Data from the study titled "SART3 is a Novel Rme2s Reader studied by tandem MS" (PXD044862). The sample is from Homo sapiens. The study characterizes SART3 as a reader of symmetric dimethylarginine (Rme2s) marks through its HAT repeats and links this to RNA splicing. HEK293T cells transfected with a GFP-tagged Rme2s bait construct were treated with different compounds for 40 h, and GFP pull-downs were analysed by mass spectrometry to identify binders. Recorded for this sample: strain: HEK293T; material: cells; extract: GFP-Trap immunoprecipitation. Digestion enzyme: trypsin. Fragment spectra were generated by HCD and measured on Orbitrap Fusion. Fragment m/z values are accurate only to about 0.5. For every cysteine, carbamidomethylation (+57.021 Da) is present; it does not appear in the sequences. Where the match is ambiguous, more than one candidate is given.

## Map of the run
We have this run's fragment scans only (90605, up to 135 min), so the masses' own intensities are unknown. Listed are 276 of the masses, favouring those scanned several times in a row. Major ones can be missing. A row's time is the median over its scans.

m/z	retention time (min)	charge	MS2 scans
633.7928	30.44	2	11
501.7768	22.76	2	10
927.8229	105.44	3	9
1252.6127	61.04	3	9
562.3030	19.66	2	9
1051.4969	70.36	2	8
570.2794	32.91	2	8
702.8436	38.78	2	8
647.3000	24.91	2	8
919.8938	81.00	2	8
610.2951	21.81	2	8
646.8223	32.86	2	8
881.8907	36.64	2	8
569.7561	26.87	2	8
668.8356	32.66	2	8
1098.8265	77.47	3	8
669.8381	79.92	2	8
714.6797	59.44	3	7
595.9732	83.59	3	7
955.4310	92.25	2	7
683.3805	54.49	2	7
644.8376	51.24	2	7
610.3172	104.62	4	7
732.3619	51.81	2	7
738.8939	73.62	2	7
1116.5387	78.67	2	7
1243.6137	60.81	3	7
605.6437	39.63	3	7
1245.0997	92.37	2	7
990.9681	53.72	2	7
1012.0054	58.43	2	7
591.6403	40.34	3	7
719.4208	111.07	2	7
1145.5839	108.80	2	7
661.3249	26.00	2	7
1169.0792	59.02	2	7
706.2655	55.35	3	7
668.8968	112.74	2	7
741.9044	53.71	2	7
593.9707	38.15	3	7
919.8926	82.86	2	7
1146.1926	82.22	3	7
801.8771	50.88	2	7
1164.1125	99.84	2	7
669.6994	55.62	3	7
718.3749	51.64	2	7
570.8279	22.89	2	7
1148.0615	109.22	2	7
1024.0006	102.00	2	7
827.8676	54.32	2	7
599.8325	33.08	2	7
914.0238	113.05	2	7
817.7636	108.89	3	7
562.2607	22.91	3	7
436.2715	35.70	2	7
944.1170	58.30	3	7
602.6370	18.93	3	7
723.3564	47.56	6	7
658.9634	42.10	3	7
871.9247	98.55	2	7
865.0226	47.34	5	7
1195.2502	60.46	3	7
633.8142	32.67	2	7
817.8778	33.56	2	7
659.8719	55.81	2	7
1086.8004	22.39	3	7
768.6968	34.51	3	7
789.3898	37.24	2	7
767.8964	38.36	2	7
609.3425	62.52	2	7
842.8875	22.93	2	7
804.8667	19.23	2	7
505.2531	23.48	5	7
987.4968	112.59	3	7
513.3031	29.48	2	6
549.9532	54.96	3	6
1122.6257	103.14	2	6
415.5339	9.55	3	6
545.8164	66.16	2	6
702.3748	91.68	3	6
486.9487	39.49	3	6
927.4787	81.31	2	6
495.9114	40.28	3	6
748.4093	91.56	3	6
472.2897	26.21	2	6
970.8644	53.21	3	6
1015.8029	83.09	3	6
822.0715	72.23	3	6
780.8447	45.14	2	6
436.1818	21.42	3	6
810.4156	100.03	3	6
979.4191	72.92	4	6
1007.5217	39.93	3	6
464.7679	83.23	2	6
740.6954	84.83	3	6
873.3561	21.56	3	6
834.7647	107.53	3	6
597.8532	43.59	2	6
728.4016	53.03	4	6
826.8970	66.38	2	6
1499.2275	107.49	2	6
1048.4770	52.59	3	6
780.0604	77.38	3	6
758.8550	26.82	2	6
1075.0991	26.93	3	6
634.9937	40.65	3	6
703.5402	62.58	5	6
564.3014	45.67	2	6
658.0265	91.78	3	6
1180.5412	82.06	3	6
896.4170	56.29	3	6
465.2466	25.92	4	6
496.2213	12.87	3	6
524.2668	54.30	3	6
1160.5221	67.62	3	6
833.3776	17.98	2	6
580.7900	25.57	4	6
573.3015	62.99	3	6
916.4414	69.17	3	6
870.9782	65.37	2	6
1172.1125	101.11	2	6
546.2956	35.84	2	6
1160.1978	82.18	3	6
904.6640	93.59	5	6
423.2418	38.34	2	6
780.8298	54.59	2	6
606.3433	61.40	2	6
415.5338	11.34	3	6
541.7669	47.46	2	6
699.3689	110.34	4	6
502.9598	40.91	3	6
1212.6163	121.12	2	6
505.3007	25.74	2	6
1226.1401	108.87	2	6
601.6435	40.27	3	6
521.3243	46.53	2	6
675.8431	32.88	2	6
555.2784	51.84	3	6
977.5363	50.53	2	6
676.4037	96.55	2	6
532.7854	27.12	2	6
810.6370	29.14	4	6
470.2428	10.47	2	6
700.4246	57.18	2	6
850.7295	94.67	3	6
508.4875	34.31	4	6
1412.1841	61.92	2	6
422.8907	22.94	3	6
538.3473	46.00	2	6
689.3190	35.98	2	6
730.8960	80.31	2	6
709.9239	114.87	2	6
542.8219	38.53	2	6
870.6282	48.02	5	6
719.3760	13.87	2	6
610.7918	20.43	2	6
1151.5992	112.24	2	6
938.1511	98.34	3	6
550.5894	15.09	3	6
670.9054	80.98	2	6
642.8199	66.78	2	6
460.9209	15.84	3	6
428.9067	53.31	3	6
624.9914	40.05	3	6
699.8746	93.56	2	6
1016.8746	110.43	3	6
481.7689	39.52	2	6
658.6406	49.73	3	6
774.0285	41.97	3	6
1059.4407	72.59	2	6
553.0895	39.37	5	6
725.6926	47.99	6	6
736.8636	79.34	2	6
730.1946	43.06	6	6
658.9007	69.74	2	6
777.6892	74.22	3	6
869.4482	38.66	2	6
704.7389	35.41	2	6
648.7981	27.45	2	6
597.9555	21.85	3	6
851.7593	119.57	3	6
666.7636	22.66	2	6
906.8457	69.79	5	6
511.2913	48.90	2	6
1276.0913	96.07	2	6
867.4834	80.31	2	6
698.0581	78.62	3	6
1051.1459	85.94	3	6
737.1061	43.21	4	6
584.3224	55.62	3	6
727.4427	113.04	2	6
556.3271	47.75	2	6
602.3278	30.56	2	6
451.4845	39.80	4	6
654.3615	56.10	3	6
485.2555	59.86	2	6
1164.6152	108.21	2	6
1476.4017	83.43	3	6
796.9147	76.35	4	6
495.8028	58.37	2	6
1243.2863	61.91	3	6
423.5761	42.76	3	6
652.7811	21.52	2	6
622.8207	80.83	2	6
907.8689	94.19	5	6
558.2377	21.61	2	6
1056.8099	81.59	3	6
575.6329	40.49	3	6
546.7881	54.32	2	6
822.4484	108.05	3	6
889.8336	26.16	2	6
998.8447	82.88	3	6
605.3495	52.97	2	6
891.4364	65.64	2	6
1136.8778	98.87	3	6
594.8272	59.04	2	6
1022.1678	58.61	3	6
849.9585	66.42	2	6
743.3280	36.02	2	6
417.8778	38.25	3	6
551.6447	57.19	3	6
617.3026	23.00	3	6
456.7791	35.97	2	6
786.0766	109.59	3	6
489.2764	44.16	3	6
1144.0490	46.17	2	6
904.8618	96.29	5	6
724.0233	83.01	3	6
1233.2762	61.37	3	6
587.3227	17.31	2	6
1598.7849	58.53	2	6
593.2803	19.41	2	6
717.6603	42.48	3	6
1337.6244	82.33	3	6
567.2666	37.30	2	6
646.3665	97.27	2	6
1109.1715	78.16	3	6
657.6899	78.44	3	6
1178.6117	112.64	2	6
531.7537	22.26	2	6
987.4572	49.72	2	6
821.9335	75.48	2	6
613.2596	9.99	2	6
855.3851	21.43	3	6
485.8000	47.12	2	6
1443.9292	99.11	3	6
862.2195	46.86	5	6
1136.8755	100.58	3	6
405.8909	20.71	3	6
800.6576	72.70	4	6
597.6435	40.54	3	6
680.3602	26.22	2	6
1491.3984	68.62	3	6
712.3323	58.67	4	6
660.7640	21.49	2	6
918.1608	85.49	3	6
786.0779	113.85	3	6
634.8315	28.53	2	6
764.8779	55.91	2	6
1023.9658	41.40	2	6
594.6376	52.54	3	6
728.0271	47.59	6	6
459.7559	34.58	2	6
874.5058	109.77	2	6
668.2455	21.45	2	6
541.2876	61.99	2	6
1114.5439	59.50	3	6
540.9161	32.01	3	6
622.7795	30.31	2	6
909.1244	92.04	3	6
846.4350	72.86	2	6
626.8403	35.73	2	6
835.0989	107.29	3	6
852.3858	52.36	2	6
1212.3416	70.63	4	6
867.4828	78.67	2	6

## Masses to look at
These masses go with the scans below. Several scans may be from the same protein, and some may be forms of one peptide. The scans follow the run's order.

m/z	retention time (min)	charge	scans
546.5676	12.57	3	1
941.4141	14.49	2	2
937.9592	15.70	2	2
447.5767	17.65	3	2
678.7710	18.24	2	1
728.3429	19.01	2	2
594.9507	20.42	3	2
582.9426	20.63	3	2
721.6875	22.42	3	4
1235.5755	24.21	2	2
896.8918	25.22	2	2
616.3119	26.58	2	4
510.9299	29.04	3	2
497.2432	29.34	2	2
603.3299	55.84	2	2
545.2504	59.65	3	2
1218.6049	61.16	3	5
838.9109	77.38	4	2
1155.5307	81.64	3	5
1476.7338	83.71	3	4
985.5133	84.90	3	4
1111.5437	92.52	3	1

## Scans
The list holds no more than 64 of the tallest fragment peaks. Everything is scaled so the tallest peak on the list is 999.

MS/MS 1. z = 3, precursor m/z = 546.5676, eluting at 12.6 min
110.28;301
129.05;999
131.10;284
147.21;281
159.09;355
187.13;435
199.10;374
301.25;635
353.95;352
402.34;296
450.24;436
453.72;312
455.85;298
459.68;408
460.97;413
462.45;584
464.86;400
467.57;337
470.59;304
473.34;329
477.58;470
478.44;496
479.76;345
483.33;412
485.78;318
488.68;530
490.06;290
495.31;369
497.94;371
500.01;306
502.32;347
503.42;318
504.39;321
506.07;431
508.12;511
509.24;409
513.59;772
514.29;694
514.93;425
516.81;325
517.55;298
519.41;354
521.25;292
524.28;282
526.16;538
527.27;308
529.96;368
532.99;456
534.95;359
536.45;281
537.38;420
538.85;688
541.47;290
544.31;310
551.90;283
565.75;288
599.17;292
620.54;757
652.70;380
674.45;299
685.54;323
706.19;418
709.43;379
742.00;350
Top hit: IM(+15.99)DWFGYYGGPCR (prob. 0.60)
Protein: 4-hydroxy-2-oxoglutarate aldolase, mitochondrial (HOGA1, Q86XE5), if the peptide is right
Fragment assignments:
- 131.10: b2²⁺
- 159.09: imm W
- 538.85: y9²⁺
- 709.43: y6 or b5

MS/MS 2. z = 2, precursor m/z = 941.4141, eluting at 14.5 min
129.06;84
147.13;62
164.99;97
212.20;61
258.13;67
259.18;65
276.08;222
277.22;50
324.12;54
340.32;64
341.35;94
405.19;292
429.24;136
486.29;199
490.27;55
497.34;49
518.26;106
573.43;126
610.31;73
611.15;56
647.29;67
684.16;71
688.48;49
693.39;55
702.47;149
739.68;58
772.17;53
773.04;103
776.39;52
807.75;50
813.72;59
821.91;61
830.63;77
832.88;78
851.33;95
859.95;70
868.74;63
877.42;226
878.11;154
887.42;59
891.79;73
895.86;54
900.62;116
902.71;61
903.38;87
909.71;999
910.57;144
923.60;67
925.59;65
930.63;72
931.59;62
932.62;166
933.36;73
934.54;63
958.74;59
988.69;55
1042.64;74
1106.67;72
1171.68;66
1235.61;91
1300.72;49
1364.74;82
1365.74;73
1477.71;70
Top hit: M(+15.99)QEIEEM(+15.99)EKESGPGQK (prob. 0.99)
Protein: SRSF protein kinase 1 (SRPK1, Q96SB4)
Fragment assignments:
- 129.06: y1-H2O
- 147.13: y1
- 276.08: b2
- 405.19: b3
- 429.24: y4
- 486.29: y5
- 490.27: a4
- 518.26: b4
- 573.43: y6
- 647.29: b5
- 702.47: y7
- 739.68: y13²⁺
- 776.39: b6
- 830.63: y8
- 932.62: precursor-H2O²⁺
- 1106.67: y10
- 1235.61: y11
- 1364.74: y12
- 1365.74: y12 isotope
- 1477.71: y13

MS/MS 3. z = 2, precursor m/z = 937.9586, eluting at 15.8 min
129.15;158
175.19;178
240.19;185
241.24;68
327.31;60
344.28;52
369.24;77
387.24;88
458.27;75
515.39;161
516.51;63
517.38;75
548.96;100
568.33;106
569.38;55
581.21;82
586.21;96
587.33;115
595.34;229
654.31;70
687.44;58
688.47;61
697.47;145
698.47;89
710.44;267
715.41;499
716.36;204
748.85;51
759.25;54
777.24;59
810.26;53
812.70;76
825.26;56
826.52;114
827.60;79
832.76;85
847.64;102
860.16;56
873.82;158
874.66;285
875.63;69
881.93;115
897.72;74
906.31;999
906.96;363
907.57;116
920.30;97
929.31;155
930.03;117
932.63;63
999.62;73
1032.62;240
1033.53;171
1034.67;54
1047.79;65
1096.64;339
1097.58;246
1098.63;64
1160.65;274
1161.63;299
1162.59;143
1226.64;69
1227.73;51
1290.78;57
Top hit: KEEKAEPPQAM(+15.99)NALM(+15.99)R (prob. 0.99)
Protein: Interleukin enhancer-binding factor 3 (ILF3, Q12906)
Fragment assignments:
- 175.19: y1
- 240.19: b2-H2O
- 369.24: b3-H2O
- 387.24: b3
- 515.39: b4
- 516.51: b4 isotope
- 568.33: b5-H2O
- 581.21: y10²⁺
- 586.21: b5
- 687.44: a6
- 697.47: b6-H2O
- 715.41: b6
- 716.36: b6 isotope
- 812.70: b7
- 929.31: precursor-H2O²⁺
- 1160.65: y10

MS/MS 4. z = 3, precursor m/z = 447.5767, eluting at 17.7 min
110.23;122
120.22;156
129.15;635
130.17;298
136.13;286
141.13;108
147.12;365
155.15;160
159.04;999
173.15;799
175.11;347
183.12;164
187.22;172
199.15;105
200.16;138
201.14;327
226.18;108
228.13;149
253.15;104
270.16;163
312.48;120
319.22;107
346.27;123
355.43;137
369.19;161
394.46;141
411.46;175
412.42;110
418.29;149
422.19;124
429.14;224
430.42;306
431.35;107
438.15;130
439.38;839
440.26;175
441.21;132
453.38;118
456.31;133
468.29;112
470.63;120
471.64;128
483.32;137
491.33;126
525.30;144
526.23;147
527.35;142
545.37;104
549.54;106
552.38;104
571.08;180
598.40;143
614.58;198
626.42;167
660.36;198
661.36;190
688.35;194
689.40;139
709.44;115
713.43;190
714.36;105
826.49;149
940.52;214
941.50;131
Top hit: LSSLNLDDHAKK (prob. 0.99)
Protein: Small ribosomal subunit protein mS35 (MRPS35, P82673)
Fragment assignments:
- 110.23: imm H
- 129.15: y1-H2O
- 147.12: y1
- 173.15: a2
- 183.12: b2-H2O
- 201.14: b2
- 346.27: y3
- 483.32: y4
- 571.08: y10²⁺
- 598.40: y5
- 614.58: y11²⁺
- 713.43: y6
- 714.36: y6 isotope
- 826.49: y7
- 940.52: y8
- 941.50: y8 isotope

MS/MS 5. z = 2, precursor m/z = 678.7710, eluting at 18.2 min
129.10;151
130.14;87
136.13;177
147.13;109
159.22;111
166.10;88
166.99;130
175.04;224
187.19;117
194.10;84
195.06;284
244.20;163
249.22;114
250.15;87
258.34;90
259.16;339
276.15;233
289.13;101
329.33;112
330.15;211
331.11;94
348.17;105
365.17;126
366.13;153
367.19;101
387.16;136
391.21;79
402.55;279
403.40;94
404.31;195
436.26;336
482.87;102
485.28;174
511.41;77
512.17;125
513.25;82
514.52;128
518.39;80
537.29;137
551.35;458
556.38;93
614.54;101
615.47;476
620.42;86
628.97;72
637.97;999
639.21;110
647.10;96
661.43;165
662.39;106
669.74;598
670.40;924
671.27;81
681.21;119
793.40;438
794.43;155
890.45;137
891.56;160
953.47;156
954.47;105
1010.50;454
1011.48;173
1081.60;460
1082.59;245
Top hit: QM(+15.99)AGCLEDCTR (prob. 0.99)
Protein: DNA-directed RNA polymerase, mitochondrial (POLRMT, O00411)
Fragment assignments:
- 259.16: b2-NH3
- 276.15: b2
- 330.15: b3-NH3
- 387.16: b4-NH3
- 404.31: b4
- 436.26: y3
- 551.35: y4
- 669.74: precursor-H2O²⁺
- 793.40: y6
- 794.43: y6 isotope
- 953.47: y7
- 954.47: y7 isotope
- 1010.50: y8
- 1011.48: y8 isotope
- 1081.60: y9
- 1082.59: y9 isotope

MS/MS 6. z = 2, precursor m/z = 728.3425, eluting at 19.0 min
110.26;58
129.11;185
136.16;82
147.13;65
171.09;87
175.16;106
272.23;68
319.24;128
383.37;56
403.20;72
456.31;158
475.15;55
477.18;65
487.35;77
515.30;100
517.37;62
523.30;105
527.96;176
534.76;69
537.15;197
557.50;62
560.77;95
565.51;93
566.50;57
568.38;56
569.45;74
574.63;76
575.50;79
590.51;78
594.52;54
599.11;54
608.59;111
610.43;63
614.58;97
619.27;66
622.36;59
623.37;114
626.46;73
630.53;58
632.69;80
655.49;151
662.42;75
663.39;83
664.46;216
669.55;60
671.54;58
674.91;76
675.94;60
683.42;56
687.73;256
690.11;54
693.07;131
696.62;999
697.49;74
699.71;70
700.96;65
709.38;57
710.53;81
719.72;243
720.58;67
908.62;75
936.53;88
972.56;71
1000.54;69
Top hit: RDGWPAM(+15.99)GIHGDK (prob. 0.99)
Protein: Probable ATP-dependent RNA helicase DDX5 (DDX5, P17844)
Fragment assignments:
- 110.26: imm H
- 129.11: a1 or y1-H2O
- 147.13: y1
- 272.23: b2
- 319.24: y3
- 456.31: y4
- 487.35: a4
- 515.30: b4
- 569.45: y5
- 626.46: y6
- 655.49: b12²⁺ or a6
- 683.42: b6
- 719.72: precursor-H2O²⁺
- 972.56: a9
- 1000.54: b9

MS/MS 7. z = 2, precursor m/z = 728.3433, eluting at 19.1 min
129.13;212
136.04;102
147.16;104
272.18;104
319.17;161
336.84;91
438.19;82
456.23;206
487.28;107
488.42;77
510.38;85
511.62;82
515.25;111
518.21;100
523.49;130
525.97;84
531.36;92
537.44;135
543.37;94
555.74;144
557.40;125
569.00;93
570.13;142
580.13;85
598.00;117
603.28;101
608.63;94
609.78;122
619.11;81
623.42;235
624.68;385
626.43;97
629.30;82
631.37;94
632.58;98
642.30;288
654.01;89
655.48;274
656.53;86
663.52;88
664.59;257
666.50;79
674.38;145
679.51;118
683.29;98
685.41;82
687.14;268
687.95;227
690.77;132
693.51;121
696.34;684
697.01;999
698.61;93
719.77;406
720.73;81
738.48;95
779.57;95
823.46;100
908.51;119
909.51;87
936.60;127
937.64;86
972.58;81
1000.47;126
The same precursor as scan 6 and at about the same time. Shared peaks include scan 6's b2, b4, b6, b9, y1, y3, y4 and y6.
Top hit: RDGWPAM(+15.99)GIHGDK (prob. 0.99)
Protein: Probable ATP-dependent RNA helicase DDX5 (DDX5, P17844)
Fragment assignments:
- 129.13: a1 or y1-H2O
- 147.16: y1
- 272.18: b2
- 319.17: y3
- 438.19: y4-H2O
- 456.23: y4
- 487.28: a4
- 515.25: b4
- 626.43: y6
- 666.50: b6-NH3
- 683.29: b6
- 719.77: precursor-H2O²⁺
- 1000.47: b9

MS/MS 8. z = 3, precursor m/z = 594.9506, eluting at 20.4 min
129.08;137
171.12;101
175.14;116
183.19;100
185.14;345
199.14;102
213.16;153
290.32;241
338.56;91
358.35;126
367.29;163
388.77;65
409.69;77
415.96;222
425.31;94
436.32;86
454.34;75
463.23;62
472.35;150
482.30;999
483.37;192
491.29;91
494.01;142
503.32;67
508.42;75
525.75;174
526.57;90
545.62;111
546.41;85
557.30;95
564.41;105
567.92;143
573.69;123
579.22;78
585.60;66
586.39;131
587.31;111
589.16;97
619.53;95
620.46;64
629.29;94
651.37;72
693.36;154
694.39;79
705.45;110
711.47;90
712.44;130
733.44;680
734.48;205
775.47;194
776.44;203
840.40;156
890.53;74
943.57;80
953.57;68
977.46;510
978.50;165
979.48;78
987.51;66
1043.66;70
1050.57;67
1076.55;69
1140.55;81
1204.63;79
Top hit: RGGPGGPPGPLM(+15.99)EQM(+15.99)GGR (prob. 0.99)
Protein: RNA-binding protein EWS (EWSR1, Q01844)
Fragment assignments:
- 129.08: a1
- 175.14: y1
- 213.16: b5²⁺
- 290.32: b7²⁺
- 358.35: b9-H2O²⁺
- 367.29: b9²⁺
- 415.96: b10²⁺
- 425.31: b5
- 436.32: y4
- 454.34: a6
- 463.23: b11-H2O²⁺
- 472.35: b11²⁺
- 482.30: b6
- 483.37: b6 isotope
- 525.75: y9²⁺
- 564.41: y5
- 579.22: b7
- 589.16: precursor-H2O³⁺
- 651.37: y12²⁺
- 693.36: y6
- 694.39: y6 isotope
- 733.44: b9
- 734.48: b9 isotope
- 776.44: b16²⁺ or y16-H2O²⁺
- 840.40: y7
- 943.57: b11
- 953.57: y8
- 1050.57: y9
- 1204.63: y11

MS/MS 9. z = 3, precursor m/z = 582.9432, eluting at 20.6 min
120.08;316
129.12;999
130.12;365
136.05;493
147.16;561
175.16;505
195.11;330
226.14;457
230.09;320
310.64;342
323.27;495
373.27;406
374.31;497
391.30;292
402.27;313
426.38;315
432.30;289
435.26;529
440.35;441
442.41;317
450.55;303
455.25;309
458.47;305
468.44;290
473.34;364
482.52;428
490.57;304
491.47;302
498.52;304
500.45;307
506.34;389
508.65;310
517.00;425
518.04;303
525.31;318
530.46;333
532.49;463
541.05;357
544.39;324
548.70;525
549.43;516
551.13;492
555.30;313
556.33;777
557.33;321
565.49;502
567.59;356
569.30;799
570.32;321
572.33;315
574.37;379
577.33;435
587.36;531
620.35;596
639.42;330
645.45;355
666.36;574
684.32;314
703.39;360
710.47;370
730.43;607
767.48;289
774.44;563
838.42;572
Relative to scan 3, this peptide measures about 128.09 Da lighter. Recurring here: scan 3's y1. Moved by the same mass: that scan's b6 to 587.36 (b5 here), b7 to 684.32 (b6 here).
Top hit: EEKAEPPQAM(+15.99)NALM(+15.99)R (prob. 0.99)
Protein: Interleukin enhancer-binding factor 3 (ILF3, Q12906)
Fragment assignments:
- 175.16: y1
- 391.30: b7²⁺
- 435.26: y3
- 455.25: b8²⁺
- 506.34: y4
- 532.49: y9²⁺
- 587.36: b5
- 620.35: y5
- 645.45: y11²⁺
- 684.32: b6
- 767.48: y6
- 838.42: y7

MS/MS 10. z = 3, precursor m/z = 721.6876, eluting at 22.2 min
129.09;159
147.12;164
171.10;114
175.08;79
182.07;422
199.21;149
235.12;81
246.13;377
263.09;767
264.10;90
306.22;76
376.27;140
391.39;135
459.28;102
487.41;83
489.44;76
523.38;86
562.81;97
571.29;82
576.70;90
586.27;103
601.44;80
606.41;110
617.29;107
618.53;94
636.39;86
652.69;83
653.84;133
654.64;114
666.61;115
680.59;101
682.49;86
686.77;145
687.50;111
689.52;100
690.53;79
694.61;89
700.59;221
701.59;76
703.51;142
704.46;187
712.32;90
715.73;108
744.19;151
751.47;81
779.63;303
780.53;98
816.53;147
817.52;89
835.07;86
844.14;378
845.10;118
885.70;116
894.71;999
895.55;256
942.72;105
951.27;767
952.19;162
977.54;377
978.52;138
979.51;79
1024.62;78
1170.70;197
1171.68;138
Top hit: DM(+15.99)ITEASQTPKEPTKEDVK (prob. 0.99)
Protein: Large ribosomal subunit protein mL62 (MRPL58, Q14197)
Fragment assignments:
- 129.09: y1-H2O
- 147.12: y1
- 235.12: a2
- 246.13: y2
- 263.09: b2
- 376.27: b3
- 459.28: b4-H2O
- 606.41: b5
- 636.39: y11²⁺
- 700.59: y12²⁺
- 715.73: precursor-H2O³⁺
- 744.19: y13²⁺
- 779.63: y14²⁺
- 816.53: y7
- 817.52: y7 isotope
- 835.07: y15-H2O²⁺
- 844.14: y15²⁺
- 894.71: y16²⁺
- 951.27: y17²⁺
- 1024.62: y18²⁺
- 1170.70: y10
- 1171.68: y10 isotope

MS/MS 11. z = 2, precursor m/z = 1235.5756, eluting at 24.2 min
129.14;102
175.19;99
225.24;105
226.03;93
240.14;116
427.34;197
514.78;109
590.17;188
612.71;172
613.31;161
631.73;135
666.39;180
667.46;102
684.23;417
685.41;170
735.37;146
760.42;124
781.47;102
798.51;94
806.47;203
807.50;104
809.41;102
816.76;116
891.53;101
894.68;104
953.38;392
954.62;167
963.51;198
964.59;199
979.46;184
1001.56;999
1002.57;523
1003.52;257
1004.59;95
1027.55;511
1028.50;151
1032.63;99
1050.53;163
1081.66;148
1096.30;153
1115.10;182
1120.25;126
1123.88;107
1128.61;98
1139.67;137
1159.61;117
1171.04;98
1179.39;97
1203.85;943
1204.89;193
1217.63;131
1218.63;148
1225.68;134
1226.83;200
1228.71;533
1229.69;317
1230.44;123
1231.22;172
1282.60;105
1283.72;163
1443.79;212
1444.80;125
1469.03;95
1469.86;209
Top hit: LQGQKEPGDQGPAHPPGADM(+15.99)SHSL (prob. 0.90)
Protein: Small ribosomal subunit protein uS2m (MRPS2, Q9Y399)
Fragment assignments:
- 225.24: b2-NH3
- 427.34: b4
- 590.17: y5
- 666.39: b6-H2O
- 684.23: b6
- 685.41: b6 isotope
- 781.47: b7
- 816.76: y16²⁺
- 953.38: b9
- 1027.55: y10
- 1028.50: y10 isotope
- 1081.66: b10
- 1115.10: y22²⁺
- 1217.63: b12-H2O or y12-H2O
- 1218.63: b12-NH3
- 1226.83: precursor-H2O²⁺
- 1443.79: b14
- 1444.80: b14 isotope

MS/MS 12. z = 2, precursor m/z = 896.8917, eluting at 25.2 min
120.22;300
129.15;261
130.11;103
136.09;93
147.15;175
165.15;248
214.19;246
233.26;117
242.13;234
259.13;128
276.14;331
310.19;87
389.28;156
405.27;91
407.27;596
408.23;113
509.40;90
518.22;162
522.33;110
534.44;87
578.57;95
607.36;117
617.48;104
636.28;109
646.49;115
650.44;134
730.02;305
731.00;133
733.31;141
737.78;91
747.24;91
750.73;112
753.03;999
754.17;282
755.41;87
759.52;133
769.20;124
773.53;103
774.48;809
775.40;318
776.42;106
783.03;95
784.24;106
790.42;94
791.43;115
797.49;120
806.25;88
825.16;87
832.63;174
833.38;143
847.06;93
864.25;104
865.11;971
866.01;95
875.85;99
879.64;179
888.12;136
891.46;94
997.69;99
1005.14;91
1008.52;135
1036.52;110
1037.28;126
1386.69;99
Top hit: FQEEM(+15.99)DTVM(+15.99)KDPYK (prob. 0.99)
Protein: Nucleolar GTP-binding protein 2 (GNL2, Q13823)
Fragment assignments:
- 129.15: y1-H2O
- 136.09: imm Y
- 147.15: y1
- 259.13: b2-NH3
- 276.14: b2
- 310.19: y2
- 389.28: y3-H2O
- 405.27: b3
- 407.27: y3
- 408.23: y3 isotope
- 522.33: y4
- 534.44: b4
- 650.44: y5
- 759.52: y12²⁺
- 797.49: y6
- 888.12: precursor-H2O²⁺
- 997.69: y8
- 1386.69: b11

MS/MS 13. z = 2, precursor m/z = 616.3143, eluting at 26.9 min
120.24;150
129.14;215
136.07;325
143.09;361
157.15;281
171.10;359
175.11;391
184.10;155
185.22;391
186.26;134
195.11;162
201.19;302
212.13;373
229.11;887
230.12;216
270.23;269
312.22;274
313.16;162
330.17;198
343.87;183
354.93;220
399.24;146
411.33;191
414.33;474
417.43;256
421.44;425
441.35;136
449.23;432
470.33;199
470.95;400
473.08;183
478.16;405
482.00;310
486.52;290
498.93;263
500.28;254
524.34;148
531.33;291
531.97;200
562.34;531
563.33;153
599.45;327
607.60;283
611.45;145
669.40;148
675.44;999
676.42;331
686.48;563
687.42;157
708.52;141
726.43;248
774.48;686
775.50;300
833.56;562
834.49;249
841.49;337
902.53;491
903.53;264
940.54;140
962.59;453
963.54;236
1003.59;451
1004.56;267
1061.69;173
Top hit: NNTQVLINCR (prob. 0.99)
Protein: Small nuclear ribonucleoprotein Sm D2 (SNRPD2, P62316)
Fragment assignments:
- 157.15: y1-H2O
- 175.11: y1
- 201.19: a2
- 212.13: b2-NH3
- 229.11: b2
- 312.22: b3-H2O
- 330.17: b3
- 441.35: b4-NH3
- 449.23: y3
- 562.34: y4
- 563.33: y4 isotope
- 607.60: precursor-H2O²⁺
- 675.44: y5
- 676.42: y5 isotope
- 774.48: y6
- 775.50: y6 isotope
- 902.53: y7
- 903.53: y7 isotope
- 1003.59: y8
- 1004.56: y8 isotope

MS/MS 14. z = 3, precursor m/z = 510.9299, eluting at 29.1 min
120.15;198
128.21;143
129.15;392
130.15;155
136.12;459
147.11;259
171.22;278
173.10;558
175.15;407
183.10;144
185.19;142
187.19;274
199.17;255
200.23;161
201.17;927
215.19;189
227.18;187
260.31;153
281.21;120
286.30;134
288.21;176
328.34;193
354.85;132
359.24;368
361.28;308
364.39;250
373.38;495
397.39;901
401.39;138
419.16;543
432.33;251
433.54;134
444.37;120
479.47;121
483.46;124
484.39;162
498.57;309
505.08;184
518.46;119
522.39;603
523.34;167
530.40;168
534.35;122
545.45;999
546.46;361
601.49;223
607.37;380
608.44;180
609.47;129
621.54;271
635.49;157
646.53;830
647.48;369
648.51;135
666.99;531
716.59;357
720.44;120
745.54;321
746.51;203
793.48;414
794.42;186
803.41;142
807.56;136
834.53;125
Top hit: VVDRDSEEAEIIR (prob. 0.90)
Protein: Poly [ADP-ribose] polymerase 1 (PARP1, P09874)
Fragment assignments:
- 171.22: a2
- 175.15: y1
- 199.17: b2
- 201.17: y3²⁺
- 288.21: y2
- 401.39: y3 or b7²⁺
- 505.08: precursor-H2O³⁺
- 530.40: y4
- 601.49: y5
- 666.99: y11²⁺
- 716.59: y12²⁺

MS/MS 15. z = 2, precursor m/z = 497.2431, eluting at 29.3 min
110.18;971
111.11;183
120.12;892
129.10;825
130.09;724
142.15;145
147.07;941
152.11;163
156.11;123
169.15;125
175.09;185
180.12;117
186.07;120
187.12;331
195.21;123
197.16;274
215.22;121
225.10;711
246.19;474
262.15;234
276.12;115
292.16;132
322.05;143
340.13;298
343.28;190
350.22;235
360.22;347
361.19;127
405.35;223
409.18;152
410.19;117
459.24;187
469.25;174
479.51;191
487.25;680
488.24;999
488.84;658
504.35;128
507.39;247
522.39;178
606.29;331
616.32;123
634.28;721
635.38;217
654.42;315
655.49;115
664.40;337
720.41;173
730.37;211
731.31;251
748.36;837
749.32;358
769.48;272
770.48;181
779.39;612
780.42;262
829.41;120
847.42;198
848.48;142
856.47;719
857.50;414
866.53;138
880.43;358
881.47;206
Top hit: HSDFFNVK (prob. 0.99)
Protein: Small ribosomal subunit protein uS2m (MRPS2, Q9Y399)
Fragment assignments:
- 120.12: imm F
- 129.10: y1-H2O
- 147.07: y1
- 197.16: a2
- 225.10: b2
- 246.19: y2
- 322.05: b3-H2O
- 340.13: b3
- 360.22: y3
- 459.24: a4
- 469.25: b4-H2O
- 487.25: b4
- 488.24: precursor-H2O²⁺
- 507.39: y4
- 616.32: b5-H2O
- 634.28: b5
- 635.38: b5 isotope
- 654.42: y5
- 655.49: y5 isotope
- 730.37: b6-H2O
- 731.31: b6-NH3
- 748.36: b6
- 749.32: b6 isotope
- 769.48: y6
- 829.41: b7-H2O
- 847.42: b7
- 856.47: y7
- 857.50: y7 isotope

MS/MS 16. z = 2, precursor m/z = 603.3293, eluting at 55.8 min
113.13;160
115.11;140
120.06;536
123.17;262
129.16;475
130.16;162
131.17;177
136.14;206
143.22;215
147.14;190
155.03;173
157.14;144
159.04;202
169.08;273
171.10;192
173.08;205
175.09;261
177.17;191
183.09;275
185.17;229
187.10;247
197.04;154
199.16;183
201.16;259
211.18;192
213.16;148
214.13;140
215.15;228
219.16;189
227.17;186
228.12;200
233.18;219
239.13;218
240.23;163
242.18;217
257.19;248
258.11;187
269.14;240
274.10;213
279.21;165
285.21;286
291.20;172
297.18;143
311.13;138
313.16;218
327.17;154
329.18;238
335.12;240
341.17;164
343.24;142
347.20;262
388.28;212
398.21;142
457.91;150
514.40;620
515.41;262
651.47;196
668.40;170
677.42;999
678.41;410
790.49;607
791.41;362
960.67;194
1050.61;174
Top hit: not identified

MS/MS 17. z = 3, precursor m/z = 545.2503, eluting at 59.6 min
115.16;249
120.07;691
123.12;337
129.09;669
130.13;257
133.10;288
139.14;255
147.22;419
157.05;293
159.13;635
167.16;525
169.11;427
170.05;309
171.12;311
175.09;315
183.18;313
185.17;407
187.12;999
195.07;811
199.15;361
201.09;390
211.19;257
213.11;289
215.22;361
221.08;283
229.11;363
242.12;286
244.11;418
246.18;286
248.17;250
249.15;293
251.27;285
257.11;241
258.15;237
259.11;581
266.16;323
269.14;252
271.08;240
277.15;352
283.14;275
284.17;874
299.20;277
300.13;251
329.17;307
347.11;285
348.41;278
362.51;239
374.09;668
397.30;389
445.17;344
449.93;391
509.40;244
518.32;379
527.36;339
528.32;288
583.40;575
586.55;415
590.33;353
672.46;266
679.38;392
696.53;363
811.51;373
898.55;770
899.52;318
Top hit: EM(+15.99)DACLSDIWLHK (prob. 0.99)
Protein: 3'-5' RNA helicase YTHDC2 (YTHDC2, Q9H6S0)
Fragment assignments:
- 139.14: b2²⁺
- 147.22: y1
- 159.13: imm W
- 249.15: a2
- 259.11: b2-H2O
- 277.15: b2
- 284.17: y2
- 397.30: y3
- 445.17: b4-H2O
- 449.93: y7²⁺
- 583.40: y4
- 586.55: y9²⁺
- 679.38: y11²⁺
- 696.53: y5
- 811.51: y6
- 898.55: y7
- 899.52: y7 isotope

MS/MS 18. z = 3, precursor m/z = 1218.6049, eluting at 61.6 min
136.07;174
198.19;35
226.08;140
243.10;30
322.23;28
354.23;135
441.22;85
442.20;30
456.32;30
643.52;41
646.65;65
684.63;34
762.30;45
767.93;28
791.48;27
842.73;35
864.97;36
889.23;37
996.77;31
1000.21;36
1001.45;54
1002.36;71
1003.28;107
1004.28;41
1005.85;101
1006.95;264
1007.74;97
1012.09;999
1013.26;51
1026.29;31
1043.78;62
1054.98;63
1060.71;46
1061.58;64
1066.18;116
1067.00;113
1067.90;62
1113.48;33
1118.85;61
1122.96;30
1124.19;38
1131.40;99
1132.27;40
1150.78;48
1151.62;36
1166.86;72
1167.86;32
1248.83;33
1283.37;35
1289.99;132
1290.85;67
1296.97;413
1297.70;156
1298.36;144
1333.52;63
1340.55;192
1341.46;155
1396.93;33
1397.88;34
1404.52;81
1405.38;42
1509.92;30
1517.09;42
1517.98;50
Top hit: not identified

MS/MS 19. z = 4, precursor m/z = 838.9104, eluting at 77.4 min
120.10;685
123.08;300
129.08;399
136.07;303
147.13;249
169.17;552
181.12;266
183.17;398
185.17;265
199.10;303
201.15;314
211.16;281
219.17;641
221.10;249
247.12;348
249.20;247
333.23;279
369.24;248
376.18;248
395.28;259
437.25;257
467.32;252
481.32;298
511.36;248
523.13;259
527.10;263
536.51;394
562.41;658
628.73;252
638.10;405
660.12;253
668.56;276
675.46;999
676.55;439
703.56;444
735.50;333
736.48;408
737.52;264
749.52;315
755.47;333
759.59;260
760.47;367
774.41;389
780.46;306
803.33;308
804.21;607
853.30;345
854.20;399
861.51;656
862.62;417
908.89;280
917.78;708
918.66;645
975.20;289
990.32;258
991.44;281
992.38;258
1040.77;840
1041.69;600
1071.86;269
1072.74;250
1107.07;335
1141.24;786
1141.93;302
Top hit: SEM(+15.99)TPEELQKREEEEFNTGPLSVLTQSVK isolated at M+1 (prob. 0.60); SEM(+15.99)TPEELQKREEEEFN(+0.98)TGPLSVLTQSVK (prob. 0.25)
Protein: Small nuclear ribonucleoprotein Sm D2 (SNRPD2, P62316)
Fragment assignments for the first candidate:
- 120.10: imm F
- 147.13: y1
- 199.10: b2-H2O
- 333.23: y3
- 437.25: a4
- 467.32: b8²⁺
- 536.51: y10²⁺
- 562.41: y5
- 675.46: y6
- 676.55: y6 isotope
- 774.41: y7
- 861.51: y8
- 862.62: y8 isotope
- 1071.86: y10
- 1141.24: b19²⁺

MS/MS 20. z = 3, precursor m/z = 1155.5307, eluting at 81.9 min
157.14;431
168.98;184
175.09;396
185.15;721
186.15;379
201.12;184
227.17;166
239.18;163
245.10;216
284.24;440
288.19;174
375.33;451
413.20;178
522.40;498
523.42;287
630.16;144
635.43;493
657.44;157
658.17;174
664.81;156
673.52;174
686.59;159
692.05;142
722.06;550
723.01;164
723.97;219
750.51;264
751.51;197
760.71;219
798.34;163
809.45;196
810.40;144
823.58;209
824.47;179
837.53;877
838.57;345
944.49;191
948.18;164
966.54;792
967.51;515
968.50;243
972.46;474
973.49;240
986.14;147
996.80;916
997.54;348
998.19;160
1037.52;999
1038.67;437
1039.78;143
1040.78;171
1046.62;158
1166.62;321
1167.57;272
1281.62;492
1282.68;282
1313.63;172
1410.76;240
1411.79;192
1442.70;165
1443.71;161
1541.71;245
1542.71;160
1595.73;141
Top hit: none found

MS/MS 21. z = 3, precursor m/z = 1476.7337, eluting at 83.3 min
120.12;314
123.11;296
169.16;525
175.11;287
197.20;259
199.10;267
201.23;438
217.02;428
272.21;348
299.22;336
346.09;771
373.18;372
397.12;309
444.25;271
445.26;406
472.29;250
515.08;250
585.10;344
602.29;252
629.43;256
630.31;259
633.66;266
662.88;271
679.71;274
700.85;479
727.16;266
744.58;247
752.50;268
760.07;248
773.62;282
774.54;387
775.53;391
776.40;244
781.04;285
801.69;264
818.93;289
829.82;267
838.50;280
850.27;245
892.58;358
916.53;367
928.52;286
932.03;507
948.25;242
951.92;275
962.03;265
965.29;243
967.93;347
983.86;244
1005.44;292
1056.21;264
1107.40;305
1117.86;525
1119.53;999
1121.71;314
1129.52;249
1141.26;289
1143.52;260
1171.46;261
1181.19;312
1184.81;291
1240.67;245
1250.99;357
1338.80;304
Top hit: DLSVTLDVFM(+15.99)LTLPLEVELPTASDPQHHRSTSESSASFPR isolated at M+2 (prob. 0.50)
Protein: KICSTOR complex protein SZT2 (SZT2, Q5T011), if the peptide is right
Fragment assignments:
- 120.12: imm F
- 201.23: a2
- 272.21: y2
- 629.43: b6
- 744.58: b7
- 967.93: y9
- 1121.71: b20²⁺
- 1250.99: b11

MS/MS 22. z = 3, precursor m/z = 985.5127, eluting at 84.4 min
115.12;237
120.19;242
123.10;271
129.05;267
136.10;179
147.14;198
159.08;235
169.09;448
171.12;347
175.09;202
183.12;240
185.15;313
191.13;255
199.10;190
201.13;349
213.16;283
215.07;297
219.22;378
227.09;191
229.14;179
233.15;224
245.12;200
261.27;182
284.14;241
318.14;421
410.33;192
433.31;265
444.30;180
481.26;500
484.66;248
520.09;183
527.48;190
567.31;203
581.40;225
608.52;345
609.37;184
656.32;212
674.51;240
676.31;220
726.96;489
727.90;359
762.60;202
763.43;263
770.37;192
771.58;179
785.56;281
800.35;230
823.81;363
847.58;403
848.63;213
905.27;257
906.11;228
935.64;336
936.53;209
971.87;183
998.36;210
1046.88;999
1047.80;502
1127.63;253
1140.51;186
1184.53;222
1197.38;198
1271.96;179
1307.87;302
Top hit: M(+15.99)AVDQDWPSVYPVAAPFKPSAVPLPVR isolated at M+1 (prob. 0.85)
Protein: Small ribosomal subunit protein mS35 (MRPS35, P82673)
Fragment assignments:
- 120.19: imm F
- 136.10: imm Y
- 159.08: imm W
- 175.09: y1
- 191.13: a2
- 201.13: b2-H2O
- 219.22: b2
- 318.14: b3
- 433.31: b4
- 581.40: y5
- 676.31: b6
- 823.81: y16²⁺
- 905.27: y17²⁺
- 935.64: y9
- 936.53: y9 isotope
- 998.36: y19²⁺
- 1046.88: y20²⁺
- 1127.63: b10-H2O
- 1197.38: y22²⁺
- 1307.87: y12

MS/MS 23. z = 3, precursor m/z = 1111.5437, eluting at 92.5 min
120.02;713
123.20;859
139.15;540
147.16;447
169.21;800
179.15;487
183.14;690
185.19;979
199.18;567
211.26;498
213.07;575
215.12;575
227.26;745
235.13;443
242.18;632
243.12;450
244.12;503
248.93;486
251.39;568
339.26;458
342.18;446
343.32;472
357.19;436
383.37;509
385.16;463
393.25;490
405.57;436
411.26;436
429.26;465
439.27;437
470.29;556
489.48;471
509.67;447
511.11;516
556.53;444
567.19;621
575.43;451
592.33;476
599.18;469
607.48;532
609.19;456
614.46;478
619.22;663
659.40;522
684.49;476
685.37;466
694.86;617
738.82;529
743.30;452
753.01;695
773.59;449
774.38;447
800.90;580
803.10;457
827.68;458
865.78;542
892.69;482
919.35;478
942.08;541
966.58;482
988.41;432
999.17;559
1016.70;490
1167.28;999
Top hit: no peptide assigned

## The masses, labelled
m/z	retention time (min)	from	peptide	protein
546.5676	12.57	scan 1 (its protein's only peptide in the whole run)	IM(+15.99)DWFGYYGGPCR (uncertain)	HOGA1, if the peptide is right (rests on one peptide)
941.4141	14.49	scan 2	M(+15.99)QEIEEM(+15.99)EKESGPGQK	SRPK1
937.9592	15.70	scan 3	KEEKAEPPQAM(+15.99)NALM(+15.99)R	ILF3
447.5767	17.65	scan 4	LSSLNLDDHAKK	MRPS35
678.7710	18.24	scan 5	QM(+15.99)AGCLEDCTR	POLRMT
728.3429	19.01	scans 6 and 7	RDGWPAM(+15.99)GIHGDK	DDX5
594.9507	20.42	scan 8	RGGPGGPPGPLM(+15.99)EQM(+15.99)GGR	EWSR1
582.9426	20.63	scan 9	EEKAEPPQAM(+15.99)NALM(+15.99)R	ILF3
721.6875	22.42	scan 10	DM(+15.99)ITEASQTPKEPTKEDVK	MRPL58
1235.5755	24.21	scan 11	LQGQKEPGDQGPAHPPGADM(+15.99)SHSL	MRPS2
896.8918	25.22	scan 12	FQEEM(+15.99)DTVM(+15.99)KDPYK	GNL2
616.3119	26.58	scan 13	NNTQVLINCR	SNRPD2
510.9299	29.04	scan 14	VVDRDSEEAEIIR	PARP1
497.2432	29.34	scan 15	HSDFFNVK	MRPS2
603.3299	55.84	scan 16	unknown	-
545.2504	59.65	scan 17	EM(+15.99)DACLSDIWLHK	YTHDC2
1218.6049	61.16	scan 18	unknown	-
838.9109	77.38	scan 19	SEM(+15.99)TPEELQKREEEEFNTGPLSVLTQSVK isolated at M+1 (modification uncertain)	SNRPD2
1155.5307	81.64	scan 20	unknown	-
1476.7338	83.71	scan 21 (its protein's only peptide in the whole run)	DLSVTLDVFM(+15.99)LTLPLEVELPTASDPQHHRSTSESSASFPR isolated at M+2 (uncertain)	SZT2, if the peptide is right (rests on one peptide)
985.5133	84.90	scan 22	M(+15.99)AVDQDWPSVYPVAAPFKPSAVPLPVR isolated at M+1	MRPS35
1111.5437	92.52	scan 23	unknown	-

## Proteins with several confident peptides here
- Scans 3 and 9: 2 peptides of Interleukin enhancer-binding factor 3 (ILF3, Q12906). These scans cover residues 393-408 of its 894 residues.
- Scans 4 and 22: 2 peptides of Small ribosomal subunit protein mS35 (MRPS35, P82673). These scans cover residues 60-86 and 177-188 of its 323 residues.
- Scans 11 and 15: 2 peptides of Small ribosomal subunit protein uS2m (MRPS2, Q9Y399). These scans cover residues 69-76 and 273-296 of its 296 residues.
- Scans 13 and 19: 2 peptides of Small nuclear ribonucleoprotein Sm D2 (SNRPD2, P62316). These scans cover residues 9-47 of its 118 residues.